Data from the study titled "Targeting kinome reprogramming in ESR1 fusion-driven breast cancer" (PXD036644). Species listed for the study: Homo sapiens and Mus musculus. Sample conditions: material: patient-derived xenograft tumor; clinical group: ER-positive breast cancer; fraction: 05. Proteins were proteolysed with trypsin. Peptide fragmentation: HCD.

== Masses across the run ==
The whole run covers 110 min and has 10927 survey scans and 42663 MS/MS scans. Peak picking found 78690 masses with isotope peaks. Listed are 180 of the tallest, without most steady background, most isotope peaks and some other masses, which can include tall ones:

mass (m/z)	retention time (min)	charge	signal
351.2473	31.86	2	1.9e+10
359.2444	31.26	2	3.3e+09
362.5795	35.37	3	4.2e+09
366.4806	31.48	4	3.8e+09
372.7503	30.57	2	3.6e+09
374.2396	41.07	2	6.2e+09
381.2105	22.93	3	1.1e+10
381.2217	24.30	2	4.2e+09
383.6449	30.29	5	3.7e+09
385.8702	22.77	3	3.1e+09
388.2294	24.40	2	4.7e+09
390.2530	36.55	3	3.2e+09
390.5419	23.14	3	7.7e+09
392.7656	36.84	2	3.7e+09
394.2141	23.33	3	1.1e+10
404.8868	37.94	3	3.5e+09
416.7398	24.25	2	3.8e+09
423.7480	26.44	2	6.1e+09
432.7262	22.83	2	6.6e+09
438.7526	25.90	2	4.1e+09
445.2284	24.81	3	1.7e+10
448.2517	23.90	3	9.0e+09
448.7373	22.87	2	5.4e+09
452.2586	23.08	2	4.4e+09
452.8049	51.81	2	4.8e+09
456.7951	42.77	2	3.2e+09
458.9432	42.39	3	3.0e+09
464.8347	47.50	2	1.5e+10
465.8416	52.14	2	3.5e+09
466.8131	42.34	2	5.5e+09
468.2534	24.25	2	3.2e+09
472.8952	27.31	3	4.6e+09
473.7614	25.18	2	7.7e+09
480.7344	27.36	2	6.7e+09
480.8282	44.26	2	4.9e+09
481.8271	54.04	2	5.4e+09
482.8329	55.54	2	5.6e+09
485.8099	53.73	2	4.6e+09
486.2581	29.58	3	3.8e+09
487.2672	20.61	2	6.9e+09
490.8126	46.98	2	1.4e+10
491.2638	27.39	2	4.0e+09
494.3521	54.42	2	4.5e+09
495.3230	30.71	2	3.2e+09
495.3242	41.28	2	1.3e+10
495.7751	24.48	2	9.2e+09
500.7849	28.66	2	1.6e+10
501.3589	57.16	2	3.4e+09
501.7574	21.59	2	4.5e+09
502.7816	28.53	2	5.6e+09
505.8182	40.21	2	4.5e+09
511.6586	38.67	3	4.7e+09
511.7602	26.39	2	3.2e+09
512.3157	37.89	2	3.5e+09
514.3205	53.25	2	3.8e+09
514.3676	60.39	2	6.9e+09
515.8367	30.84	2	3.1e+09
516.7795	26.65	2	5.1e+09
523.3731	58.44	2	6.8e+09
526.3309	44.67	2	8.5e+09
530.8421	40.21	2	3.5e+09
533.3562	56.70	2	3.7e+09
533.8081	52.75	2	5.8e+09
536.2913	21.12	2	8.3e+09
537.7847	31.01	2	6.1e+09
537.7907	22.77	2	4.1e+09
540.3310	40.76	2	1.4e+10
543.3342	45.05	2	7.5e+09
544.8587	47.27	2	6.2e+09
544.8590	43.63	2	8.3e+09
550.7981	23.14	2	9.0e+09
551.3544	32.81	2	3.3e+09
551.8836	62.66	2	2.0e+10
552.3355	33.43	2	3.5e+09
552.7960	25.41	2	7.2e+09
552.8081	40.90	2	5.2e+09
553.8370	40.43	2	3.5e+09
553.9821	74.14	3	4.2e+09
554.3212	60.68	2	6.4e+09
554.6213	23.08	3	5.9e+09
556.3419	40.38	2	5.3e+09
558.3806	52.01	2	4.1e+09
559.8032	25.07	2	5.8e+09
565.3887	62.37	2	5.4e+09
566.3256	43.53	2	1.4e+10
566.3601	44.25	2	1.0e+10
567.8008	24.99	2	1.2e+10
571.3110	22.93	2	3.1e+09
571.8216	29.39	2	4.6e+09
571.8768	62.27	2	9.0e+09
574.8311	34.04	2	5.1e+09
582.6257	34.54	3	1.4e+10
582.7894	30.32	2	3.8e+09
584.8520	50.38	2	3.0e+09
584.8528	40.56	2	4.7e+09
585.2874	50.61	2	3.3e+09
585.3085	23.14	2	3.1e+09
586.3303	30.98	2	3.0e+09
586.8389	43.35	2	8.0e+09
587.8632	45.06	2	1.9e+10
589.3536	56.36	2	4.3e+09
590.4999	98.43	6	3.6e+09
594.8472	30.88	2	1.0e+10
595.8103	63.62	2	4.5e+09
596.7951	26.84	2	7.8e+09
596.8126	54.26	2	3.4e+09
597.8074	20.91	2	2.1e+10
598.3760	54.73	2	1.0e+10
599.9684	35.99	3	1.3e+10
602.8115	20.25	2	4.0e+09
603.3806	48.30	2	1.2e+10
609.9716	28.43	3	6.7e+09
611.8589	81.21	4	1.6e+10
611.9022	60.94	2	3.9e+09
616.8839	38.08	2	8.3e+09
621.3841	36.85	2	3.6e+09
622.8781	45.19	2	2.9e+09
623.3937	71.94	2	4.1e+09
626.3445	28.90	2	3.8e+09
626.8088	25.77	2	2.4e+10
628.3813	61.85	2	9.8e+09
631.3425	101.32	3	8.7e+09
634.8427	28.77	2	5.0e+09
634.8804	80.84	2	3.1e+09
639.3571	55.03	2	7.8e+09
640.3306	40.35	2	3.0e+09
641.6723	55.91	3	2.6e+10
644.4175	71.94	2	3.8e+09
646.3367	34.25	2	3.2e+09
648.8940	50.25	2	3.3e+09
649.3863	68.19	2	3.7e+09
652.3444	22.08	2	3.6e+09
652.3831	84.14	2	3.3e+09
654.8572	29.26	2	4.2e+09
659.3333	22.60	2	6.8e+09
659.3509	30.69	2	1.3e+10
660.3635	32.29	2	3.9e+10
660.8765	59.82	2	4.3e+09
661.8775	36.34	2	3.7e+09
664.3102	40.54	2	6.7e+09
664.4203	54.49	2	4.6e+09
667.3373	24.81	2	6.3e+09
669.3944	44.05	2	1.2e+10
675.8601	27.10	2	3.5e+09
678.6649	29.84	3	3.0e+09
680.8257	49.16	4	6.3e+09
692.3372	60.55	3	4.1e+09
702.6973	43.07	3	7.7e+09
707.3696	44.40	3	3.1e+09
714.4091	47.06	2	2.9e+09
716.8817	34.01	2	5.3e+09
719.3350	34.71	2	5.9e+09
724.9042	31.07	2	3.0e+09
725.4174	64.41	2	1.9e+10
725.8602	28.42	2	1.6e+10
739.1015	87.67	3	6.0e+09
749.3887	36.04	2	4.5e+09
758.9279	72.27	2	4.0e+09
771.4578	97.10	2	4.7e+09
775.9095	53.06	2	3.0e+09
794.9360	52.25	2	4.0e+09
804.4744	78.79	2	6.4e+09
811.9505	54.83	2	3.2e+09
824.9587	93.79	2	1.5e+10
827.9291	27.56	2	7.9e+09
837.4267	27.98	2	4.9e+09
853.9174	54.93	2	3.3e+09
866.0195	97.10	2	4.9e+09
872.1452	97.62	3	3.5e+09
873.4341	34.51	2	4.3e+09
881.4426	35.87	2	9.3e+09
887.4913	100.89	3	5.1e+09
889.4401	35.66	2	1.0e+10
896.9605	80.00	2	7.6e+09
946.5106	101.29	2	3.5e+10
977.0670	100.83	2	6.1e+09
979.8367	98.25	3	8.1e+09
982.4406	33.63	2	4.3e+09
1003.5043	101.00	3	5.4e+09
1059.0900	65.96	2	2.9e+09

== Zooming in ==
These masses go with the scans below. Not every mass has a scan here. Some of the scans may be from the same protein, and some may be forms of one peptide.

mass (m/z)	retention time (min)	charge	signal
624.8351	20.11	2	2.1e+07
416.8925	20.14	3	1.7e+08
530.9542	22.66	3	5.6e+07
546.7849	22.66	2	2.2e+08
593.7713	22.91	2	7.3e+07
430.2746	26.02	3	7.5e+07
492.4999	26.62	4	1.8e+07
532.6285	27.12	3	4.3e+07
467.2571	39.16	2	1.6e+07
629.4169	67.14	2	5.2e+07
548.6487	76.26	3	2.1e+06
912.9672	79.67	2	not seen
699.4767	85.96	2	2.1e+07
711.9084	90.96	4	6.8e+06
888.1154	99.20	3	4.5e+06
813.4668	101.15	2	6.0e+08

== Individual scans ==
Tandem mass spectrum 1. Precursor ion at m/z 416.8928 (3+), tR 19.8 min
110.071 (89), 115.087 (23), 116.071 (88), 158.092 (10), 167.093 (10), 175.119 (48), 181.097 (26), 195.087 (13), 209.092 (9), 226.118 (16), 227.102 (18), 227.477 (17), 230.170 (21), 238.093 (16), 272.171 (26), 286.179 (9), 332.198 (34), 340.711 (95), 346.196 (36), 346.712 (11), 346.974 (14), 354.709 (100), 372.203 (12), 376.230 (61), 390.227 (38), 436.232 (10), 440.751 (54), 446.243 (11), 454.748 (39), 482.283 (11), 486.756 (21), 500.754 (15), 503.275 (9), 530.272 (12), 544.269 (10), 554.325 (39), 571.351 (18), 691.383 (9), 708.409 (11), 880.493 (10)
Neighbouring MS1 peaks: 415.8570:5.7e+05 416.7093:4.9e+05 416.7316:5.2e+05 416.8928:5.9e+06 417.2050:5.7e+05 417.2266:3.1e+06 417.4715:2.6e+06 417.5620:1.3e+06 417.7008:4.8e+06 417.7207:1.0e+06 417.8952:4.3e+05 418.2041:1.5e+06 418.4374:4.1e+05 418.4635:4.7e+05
Matched peaks: 116.071 y1 +P | 571.351 b3 +[+229.1629]-RQG | 286.179 b3^2 | 708.409 b4 +H | 354.709 b4^2 | 390.227 b5^2 +A | 454.748 b6^2 +E | 503.275 b7^2 +P | 226.118 y2-18 | 227.102 y2-17 | 554.325 b3-17 | 691.383 b4-17 | 346.196 b4-17^2 | 167.093 int. GH-28 | 195.087 int. GH | 110.071 imm(H) | 230.170 whole tag
Potential peptides:
#1 [+229.1629]-RQGHAEPQP | very strong
Source protein: Cytosolic acyl coenzyme A thioester hydrolase (ACOT7, O00154)

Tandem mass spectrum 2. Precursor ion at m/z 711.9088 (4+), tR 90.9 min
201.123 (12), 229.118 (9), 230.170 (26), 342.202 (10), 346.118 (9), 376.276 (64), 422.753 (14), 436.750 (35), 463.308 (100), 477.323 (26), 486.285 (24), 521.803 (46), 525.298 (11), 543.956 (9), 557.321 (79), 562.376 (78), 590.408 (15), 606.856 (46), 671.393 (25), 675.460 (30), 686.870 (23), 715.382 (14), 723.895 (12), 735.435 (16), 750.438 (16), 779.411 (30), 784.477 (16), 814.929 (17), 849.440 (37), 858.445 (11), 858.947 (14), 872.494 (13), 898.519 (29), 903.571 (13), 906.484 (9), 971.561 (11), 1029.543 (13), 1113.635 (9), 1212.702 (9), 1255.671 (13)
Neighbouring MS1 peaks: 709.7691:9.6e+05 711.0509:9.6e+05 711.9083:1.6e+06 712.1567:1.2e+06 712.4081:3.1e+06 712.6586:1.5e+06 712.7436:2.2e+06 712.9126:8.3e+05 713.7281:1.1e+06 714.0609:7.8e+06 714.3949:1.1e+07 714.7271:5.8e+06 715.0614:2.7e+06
Matched peaks: 376.276 y1 +K[+229.1629] | 463.308 y2 +S | 562.376 y3 +V | 675.460 y4 +L | 903.571 y6 +DL | 525.298 b3 +[+229.1629]-GHT | 735.435 b5 +PL | 872.494 b6 +H | 436.750 b6^2 | 971.561 b7 +V | 486.285 b7^2 | 521.803 b8^2 +A | 1113.635 b9 +A | 557.321 b9^2 | 1212.702 b10 +V | 606.856 b10^2 | 686.870 b11^2 +C[+57.0215] | 715.382 b12^2 +G | 779.411 b13^2 +Q | 814.929 b14^2 +A | 858.445 b15^2 +S | 849.440 b15-18^2 | 201.123 int. SL | 229.118 int. ID | 342.202 int. LID | 346.118 int. C[+57.0215]GQ | 230.170 whole tag | 858.947 b15^2+i
Potential peptides:
#1 [+229.1629]-GHTPLHVAAVC[+57.0215]GQASLIDLLVSK[+229.1629] | very strong
Source protein: Ankyrin repeat domain-containing protein 27 (ANKRD27, Q96NW4)

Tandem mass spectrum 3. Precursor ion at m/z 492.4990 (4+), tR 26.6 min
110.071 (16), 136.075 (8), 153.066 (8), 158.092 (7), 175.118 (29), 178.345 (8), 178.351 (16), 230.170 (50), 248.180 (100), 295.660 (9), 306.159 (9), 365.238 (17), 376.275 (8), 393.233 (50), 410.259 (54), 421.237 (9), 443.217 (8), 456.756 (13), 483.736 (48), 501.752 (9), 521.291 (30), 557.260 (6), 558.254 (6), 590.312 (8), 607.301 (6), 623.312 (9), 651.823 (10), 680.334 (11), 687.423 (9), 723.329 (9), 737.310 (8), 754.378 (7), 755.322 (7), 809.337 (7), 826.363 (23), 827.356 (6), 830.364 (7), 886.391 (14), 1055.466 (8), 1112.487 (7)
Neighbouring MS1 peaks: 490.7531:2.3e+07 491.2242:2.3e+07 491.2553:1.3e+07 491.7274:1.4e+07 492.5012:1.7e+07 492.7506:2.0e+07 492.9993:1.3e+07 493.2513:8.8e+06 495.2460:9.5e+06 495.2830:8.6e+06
Matched peaks: no assignments
Potential peptides: not identified

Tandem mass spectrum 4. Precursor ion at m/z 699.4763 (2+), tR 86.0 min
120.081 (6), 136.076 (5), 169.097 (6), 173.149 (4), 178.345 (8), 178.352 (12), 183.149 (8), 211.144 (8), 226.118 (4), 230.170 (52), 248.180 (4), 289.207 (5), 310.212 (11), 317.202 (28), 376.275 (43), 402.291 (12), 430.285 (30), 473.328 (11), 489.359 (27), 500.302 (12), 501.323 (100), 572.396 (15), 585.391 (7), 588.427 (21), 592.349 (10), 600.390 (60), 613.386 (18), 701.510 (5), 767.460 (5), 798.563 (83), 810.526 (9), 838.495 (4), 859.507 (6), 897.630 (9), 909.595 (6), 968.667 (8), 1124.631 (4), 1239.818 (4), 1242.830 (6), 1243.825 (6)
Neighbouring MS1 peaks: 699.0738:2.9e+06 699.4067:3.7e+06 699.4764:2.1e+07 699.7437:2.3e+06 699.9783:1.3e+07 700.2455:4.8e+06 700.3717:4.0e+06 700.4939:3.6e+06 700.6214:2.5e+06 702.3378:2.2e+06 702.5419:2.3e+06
Matched peaks: 376.275 y1 +K[+229.1629] | 489.359 y2 +L | 588.427 y3 +V | 701.510 y4 +I | 798.563 y5 +P | 897.630 y6 +V | 968.667 y7 +A | 317.202 b1 +[+229.1629]-S | 430.285 b2 +I | 501.323 b3 +A | 600.390 b4 +V | 810.526 b6 +PI | 909.595 b7 +V | 289.207 a1 | 402.291 a2 | 473.328 a3 | 572.396 a4 | 183.149 int. PI-28 | 211.144 int. PI | 310.212 int. VPI | 230.170 whole tag
Potential peptides:
#1 [+229.1629]-SIAVPIVLK[+229.1629] | very strong
Source protein: Paired amphipathic helix protein Sin3a (SIN3A, Q96ST3)

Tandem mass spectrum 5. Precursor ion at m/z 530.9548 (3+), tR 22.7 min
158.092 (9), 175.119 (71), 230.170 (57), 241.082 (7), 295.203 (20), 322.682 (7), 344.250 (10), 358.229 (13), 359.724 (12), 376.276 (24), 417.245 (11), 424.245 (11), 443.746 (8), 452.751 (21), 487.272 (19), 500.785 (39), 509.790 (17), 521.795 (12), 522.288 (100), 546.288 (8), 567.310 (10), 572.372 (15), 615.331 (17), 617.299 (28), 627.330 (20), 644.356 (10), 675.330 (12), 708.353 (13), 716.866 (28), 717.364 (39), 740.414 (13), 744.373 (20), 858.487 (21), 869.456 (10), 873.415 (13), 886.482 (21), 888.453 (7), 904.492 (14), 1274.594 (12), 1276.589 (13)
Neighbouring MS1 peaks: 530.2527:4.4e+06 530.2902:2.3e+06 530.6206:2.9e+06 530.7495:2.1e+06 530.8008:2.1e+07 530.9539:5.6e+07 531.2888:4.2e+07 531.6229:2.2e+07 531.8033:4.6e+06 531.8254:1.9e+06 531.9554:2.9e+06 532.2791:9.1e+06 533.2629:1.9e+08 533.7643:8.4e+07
Matched peaks: 376.276 y1 +K[+229.1629] | 295.203 y3^2 +GR | 359.724 y4^2 +E | 424.245 y5^2 +E | 358.229 b1 +[+229.1629]-Q | 487.272 b2 +E | 615.331 b3 +Q | 744.373 b4 +E | 873.415 b5 +E | 572.372 y3-17 | 230.170 whole tag
Potential peptides:
#1 [+229.1629]-QEQEEEGRK[+229.1629] | very strong
Source protein: Cytosolic acyl coenzyme A thioester hydrolase (ACOT7, O00154)

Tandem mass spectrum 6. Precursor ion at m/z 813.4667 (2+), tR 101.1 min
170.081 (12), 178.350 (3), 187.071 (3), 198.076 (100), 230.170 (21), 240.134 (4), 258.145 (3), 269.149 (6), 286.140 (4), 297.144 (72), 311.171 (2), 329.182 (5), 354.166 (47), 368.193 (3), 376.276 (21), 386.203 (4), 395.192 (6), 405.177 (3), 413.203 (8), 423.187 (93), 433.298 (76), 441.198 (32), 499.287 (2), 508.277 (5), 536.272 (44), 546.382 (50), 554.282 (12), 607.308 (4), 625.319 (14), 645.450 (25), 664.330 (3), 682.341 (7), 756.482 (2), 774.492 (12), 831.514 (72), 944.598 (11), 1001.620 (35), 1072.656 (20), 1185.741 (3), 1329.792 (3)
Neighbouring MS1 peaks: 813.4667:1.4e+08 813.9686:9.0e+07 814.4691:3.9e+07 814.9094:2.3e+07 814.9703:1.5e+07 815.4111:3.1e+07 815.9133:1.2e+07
Matched peaks: no assignments
Potential peptides: no peptide assigned

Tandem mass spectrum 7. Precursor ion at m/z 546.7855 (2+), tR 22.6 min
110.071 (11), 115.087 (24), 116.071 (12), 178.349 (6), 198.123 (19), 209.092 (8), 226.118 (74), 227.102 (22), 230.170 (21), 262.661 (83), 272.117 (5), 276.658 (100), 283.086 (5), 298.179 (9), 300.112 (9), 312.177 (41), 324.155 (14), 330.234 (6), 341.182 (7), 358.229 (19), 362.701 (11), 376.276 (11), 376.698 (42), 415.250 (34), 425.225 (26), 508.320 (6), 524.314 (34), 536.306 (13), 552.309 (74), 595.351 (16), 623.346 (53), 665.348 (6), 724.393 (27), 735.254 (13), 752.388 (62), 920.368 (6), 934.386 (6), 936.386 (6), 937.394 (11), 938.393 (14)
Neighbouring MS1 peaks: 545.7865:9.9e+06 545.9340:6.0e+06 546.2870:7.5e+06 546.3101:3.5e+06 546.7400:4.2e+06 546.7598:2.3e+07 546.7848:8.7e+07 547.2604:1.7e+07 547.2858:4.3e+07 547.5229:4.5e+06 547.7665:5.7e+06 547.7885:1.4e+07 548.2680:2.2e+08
Compared with scan 1, this peptide measures about 156.10 Da lighter. Shared peaks include scan 1's y1. Moved by the same mass, divided by the ion's charge: that scan's b3 to 415.250 (b2 here), b4 to 552.309 (b3 here), b5^2 to 312.177 (b4^2 here), b6^2 to 376.698 (b5^2 here), b7^2 to 425.225 (b6^2 here).
Matched peaks: 116.071 y1 +P | 341.182 y3 +PQ | 358.229 b1 +[+229.1629]-Q | 415.250 b2 +G | 552.309 b3 +H | 623.346 b4 +A | 312.177 b4^2 | 752.388 b5 +E | 376.698 b5^2 | 425.225 b6^2 +P | 226.118 y2-18 | 227.102 y2-17 | 324.155 y3-17 | 330.234 a1 | 524.314 a3 | 595.351 a4 | 724.393 a5 | 110.071 imm(H) | 230.170 whole tag
Potential peptides:
#1 [+229.1629]-QGHAEPQP | very strong
Source protein: Cytosolic acyl coenzyme A thioester hydrolase (ACOT7, O00154)

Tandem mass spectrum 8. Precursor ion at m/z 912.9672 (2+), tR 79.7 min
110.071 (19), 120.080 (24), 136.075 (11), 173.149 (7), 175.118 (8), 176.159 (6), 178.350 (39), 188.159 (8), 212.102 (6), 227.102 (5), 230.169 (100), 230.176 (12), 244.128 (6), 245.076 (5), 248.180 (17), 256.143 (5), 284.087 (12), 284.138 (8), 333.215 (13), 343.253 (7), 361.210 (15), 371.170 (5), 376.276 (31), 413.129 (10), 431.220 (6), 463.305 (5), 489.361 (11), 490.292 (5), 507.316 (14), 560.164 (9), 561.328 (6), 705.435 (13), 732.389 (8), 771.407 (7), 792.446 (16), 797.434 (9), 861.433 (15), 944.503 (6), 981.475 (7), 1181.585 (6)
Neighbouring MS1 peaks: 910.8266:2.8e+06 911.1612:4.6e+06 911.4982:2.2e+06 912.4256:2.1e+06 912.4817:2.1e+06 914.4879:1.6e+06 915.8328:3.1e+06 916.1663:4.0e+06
Matched peaks: 376.276 y1 +K[+229.1629] | 507.316 y2 +M | 981.475 y6 | 1181.585 y8 +SI | 361.210 b1 +[+229.1629]-M | 490.292 y2-17 | 333.215 a1 | 230.169 whole tag
Potential peptides:
#1 [+229.1629]-MPWSITEEDMK[+229.1629] | very strong
Source protein: Exosome complex exonuclease RRP44 (Dis3, Q9CSH3, Mus musculus)

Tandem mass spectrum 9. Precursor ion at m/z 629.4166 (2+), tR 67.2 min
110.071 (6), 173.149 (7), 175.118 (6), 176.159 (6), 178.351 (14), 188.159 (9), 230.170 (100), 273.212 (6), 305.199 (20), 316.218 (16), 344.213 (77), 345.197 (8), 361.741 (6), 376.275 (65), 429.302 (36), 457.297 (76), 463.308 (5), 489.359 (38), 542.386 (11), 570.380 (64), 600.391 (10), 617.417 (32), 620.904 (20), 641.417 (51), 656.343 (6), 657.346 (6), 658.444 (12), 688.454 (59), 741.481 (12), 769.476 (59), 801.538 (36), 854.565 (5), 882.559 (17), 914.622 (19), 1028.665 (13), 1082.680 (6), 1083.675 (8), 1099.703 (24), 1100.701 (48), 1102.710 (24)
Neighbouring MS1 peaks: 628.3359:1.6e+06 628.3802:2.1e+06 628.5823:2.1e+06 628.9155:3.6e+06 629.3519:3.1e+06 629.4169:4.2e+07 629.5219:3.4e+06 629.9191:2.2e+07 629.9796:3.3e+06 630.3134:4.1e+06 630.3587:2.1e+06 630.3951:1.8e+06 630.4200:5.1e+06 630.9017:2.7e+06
Matched peaks: 376.275 y1 +K[+229.1629] | 489.359 y2 +I | 617.417 y3 +Q | 688.454 y4 +A | 801.538 y5 +L | 914.622 y6 +L | 344.213 b1 +[+229.1629]-N | 457.297 b2 +L | 570.380 b3 +L | 641.417 b4 +A | 769.476 b5 +Q | 882.559 b6 +I | 600.391 y3-17 | 316.218 a1 | 429.302 a2 | 542.386 a3 | 741.481 a5 | 854.565 a6 | 620.904 parent-17^2 | 230.170 whole tag
Potential peptides:
#1 [+229.1629]-NLLAQIK[+229.1629] | very strong
Source protein: Histone acetyltransferase KAT2A (KAT2A, Q92830)

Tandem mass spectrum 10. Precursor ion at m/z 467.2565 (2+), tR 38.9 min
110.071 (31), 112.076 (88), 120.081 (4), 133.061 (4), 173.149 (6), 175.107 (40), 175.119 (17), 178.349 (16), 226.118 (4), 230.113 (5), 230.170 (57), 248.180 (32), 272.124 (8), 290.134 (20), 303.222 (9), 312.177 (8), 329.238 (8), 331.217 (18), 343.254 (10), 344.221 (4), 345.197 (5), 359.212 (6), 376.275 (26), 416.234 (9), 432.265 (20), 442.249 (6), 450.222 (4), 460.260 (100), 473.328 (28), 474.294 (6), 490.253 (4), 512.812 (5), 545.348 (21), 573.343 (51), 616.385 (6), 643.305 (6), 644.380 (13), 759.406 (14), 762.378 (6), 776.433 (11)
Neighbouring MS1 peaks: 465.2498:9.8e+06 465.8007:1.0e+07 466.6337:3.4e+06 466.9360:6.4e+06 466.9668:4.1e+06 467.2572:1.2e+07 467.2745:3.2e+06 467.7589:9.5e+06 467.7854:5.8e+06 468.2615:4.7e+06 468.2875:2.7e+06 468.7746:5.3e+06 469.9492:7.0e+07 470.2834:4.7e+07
Matched peaks: no assignments
Potential peptides: unassigned

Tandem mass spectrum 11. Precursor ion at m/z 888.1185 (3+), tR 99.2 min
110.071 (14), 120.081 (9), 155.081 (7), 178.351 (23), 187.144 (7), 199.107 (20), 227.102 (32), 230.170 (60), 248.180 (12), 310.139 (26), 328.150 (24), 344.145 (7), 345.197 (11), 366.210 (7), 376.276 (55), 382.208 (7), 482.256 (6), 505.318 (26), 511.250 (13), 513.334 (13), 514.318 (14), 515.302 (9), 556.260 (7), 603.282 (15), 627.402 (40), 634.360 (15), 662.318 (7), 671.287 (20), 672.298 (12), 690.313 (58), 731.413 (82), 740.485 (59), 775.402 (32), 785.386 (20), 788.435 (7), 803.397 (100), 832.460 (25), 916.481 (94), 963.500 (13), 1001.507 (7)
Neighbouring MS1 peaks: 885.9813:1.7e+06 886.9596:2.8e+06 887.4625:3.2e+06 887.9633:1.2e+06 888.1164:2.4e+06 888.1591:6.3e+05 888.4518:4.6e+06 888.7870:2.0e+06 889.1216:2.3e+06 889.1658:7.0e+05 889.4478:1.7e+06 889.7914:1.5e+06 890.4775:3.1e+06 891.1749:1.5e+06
Matched peaks: 376.276 y1 +K[+229.1629] | 505.318 y2 +E | 634.360 y3 +E | 731.413 y4 +P | 366.210 y4^2 | 832.460 y5 +T | 963.500 y6 +M | 482.256 y6^2 | 345.197 b1 +[+229.1629]-D | 603.282 b3 +EE | 690.313 b4 +S | 803.397 b5 +L | 916.481 b6 +I | 672.298 b4-18 | 785.386 b5-18 | 662.318 a4 | 775.402 a5 | 199.107 int. TP | 227.102 int. PE | 310.139 int. PET-18 | 328.150 int. PET | 344.145 int. IDD | 556.260 int. PETID | 671.287 int. PETIDD | 230.170 whole tag
Potential peptides:
#1 [+229.1629]-DEESLIPETIDDLMTPEEK[+229.1629] | very strong
Source protein: Intermembrane lipid transfer protein VPS13C (VPS13C, Q709C8)

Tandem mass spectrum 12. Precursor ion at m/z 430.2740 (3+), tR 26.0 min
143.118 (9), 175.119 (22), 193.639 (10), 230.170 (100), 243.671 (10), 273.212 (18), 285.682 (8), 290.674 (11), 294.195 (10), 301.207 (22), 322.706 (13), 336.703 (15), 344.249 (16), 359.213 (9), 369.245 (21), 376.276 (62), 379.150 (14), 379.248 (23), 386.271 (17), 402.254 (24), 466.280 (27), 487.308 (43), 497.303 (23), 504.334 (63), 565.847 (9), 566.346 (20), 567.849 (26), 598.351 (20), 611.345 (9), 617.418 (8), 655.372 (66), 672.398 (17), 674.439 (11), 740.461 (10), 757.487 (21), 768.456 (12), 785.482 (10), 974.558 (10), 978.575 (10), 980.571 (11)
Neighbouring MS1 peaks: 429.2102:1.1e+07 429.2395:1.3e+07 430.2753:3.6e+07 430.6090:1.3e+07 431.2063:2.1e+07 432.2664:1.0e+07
Matched peaks: 376.276 y1 +K[+229.1629] | 504.334 y2 +Q | 617.418 y3 +I | 674.439 y4 +G | 386.271 b1 +[+229.1629]-R | 193.639 b1^2 | 672.398 b4 +QTG | 336.703 b4^2 | 785.482 b5 +I | 487.308 y2-17 | 497.303 b2-17 | 598.351 b3-17 | 655.372 b4-17 | 768.456 b5-17 | 757.487 a5 | 230.170 whole tag
Potential peptides:
#1 [+229.1629]-RQTGIQK[+229.1629] | very strong
Source protein: Paired amphipathic helix protein Sin3a (SIN3A, Q96ST3)

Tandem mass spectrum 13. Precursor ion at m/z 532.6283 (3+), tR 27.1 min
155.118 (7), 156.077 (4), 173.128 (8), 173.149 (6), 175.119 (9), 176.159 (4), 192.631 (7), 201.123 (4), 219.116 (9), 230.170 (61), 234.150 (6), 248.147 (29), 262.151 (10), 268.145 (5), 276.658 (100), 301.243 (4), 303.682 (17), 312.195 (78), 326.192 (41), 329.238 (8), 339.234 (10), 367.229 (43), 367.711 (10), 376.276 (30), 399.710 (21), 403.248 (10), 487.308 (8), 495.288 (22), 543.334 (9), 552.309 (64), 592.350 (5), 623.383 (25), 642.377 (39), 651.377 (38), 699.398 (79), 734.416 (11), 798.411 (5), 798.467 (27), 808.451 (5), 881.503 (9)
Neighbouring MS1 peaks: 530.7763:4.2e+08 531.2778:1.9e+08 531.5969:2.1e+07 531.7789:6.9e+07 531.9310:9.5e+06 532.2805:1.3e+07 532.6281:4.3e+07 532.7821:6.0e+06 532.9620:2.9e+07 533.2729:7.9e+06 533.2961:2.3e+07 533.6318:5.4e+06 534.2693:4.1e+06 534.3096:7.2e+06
Matched peaks: no assignments
Potential peptides: unidentified

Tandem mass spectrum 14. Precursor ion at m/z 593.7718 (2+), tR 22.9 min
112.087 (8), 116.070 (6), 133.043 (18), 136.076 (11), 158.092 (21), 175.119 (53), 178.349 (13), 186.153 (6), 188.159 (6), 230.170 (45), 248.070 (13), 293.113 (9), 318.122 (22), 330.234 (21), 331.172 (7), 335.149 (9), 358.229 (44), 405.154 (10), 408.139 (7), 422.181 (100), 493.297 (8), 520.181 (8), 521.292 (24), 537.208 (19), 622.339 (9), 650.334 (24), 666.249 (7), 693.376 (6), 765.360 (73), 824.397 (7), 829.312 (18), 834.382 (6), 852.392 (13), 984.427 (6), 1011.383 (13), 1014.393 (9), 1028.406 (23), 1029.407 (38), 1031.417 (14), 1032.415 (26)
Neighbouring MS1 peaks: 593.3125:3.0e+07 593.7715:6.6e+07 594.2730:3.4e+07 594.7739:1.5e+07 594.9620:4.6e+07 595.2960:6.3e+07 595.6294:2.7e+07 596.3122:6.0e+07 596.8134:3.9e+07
Matched peaks: 175.119 y1 +R | 335.149 y2 +C[+57.0215] | 422.181 y3 +S | 537.208 y4 +D | 666.249 y5 +E | 829.312 y6 +Y | 358.229 b1 +[+229.1629]-Q | 521.292 b2 +Y | 650.334 b3 +E | 765.360 b4 +D | 852.392 b5 +S | 158.092 y1-17 | 318.122 y2-17 | 405.154 y3-17 | 520.181 y4-17 | 834.382 b5-18 | 330.234 a1 | 493.297 a2 | 622.339 a3 | 824.397 a5 | 248.070 int. SC[+57.0215] | 293.113 int. YE | 408.139 int. YED | 112.087 imm(R-17) | 133.043 imm(C(cam)) | 136.076 imm(Y) | 230.170 whole tag
Potential peptides:
#1 [+229.1629]-QYEDSC[+57.0215]R | very strong
Source protein: Probable phospholipid-transporting ATPase IIA (ATP9A, O75110)

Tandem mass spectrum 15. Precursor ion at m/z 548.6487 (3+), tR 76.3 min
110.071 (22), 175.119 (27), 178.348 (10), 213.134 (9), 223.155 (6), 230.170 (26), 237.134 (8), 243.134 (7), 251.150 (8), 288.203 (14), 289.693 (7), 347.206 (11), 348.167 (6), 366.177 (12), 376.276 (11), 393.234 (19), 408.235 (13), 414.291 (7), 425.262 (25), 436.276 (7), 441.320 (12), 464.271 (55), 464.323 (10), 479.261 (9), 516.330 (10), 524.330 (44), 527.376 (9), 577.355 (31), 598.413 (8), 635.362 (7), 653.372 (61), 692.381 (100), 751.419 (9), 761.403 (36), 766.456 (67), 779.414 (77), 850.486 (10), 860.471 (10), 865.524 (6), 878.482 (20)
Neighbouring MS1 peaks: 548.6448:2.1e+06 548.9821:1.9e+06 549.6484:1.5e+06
Matched peaks: 175.119 y1 +R | 288.203 y2 +I | 425.262 y3 +H | 213.134 y3^2 | 524.330 y4 +V | 653.372 y5 +E | 766.456 y6 +L | 865.524 y7 +V | 393.234 b1 +[+229.1629]-Y | 464.271 b2 +A | 577.355 b3 +I | 692.381 b4 +D | 779.414 b5 +S | 878.482 b6 +V | 408.235 y3-17 | 635.362 y5-18 | 761.403 b5-18 | 860.471 b6-18 | 436.276 a2 | 751.419 a5 | 850.486 a6 | 223.155 int. HI-28 | 237.134 int. VH | 243.134 int. LE | 251.150 int. HI | 348.167 int. EVH-18 | 366.177 int. EVH | 479.261 int. LEVH | 110.071 imm(H) | 230.170 whole tag
Potential peptides:
#1 [+229.1629]-YAIDSVLEVHIR | very strong
Source protein: Intermembrane lipid transfer protein VPS13C (VPS13C, Q709C8)

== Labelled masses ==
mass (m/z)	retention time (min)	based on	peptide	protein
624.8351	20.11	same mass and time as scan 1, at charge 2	[+229.1629]-RQGHAEPQP	ACOT7
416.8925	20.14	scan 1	[+229.1629]-RQGHAEPQP	ACOT7
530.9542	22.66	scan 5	[+229.1629]-QEQEEEGRK[+229.1629]	ACOT7
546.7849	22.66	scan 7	[+229.1629]-QGHAEPQP	ACOT7
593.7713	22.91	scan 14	[+229.1629]-QYEDSC[+57.0215]R	ATP9A
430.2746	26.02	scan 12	[+229.1629]-RQTGIQK[+229.1629]	SIN3A
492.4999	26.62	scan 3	unassigned	-
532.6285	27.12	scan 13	unassigned	-
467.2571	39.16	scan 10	unassigned	-
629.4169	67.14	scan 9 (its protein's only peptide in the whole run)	[+229.1629]-NLLAQIK[+229.1629]	KAT2A (rests on one peptide)
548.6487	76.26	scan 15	[+229.1629]-YAIDSVLEVHIR	VPS13C
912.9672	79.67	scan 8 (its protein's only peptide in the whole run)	[+229.1629]-MPWSITEEDMK[+229.1629]	Dis3 (rests on one peptide)
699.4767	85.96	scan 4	[+229.1629]-SIAVPIVLK[+229.1629]	SIN3A
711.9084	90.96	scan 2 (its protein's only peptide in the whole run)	[+229.1629]-GHTPLHVAAVC[+57.0215]GQASLIDLLVSK[+229.1629]	ANKRD27 (rests on one peptide)
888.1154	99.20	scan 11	[+229.1629]-DEESLIPETIDDLMTPEEK[+229.1629]	VPS13C
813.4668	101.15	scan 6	unassigned	-

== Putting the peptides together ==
- Scans 1, 5 and 7: 3 peptides of Cytosolic acyl coenzyme A thioester hydrolase (ACOT7, O00154). These scans cover residues 184-192 and 372-380 of its 380 residues.
- Scans 4 and 12: 2 peptides of Paired amphipathic helix protein Sin3a (SIN3A, Q96ST3). These scans cover residues 689-697 and 800-806 of its 1273 residues.
- Scans 11 and 15: 2 peptides of Intermembrane lipid transfer protein VPS13C (VPS13C, Q709C8). These scans cover residues 376-387 and 487-505 of its 3753 residues.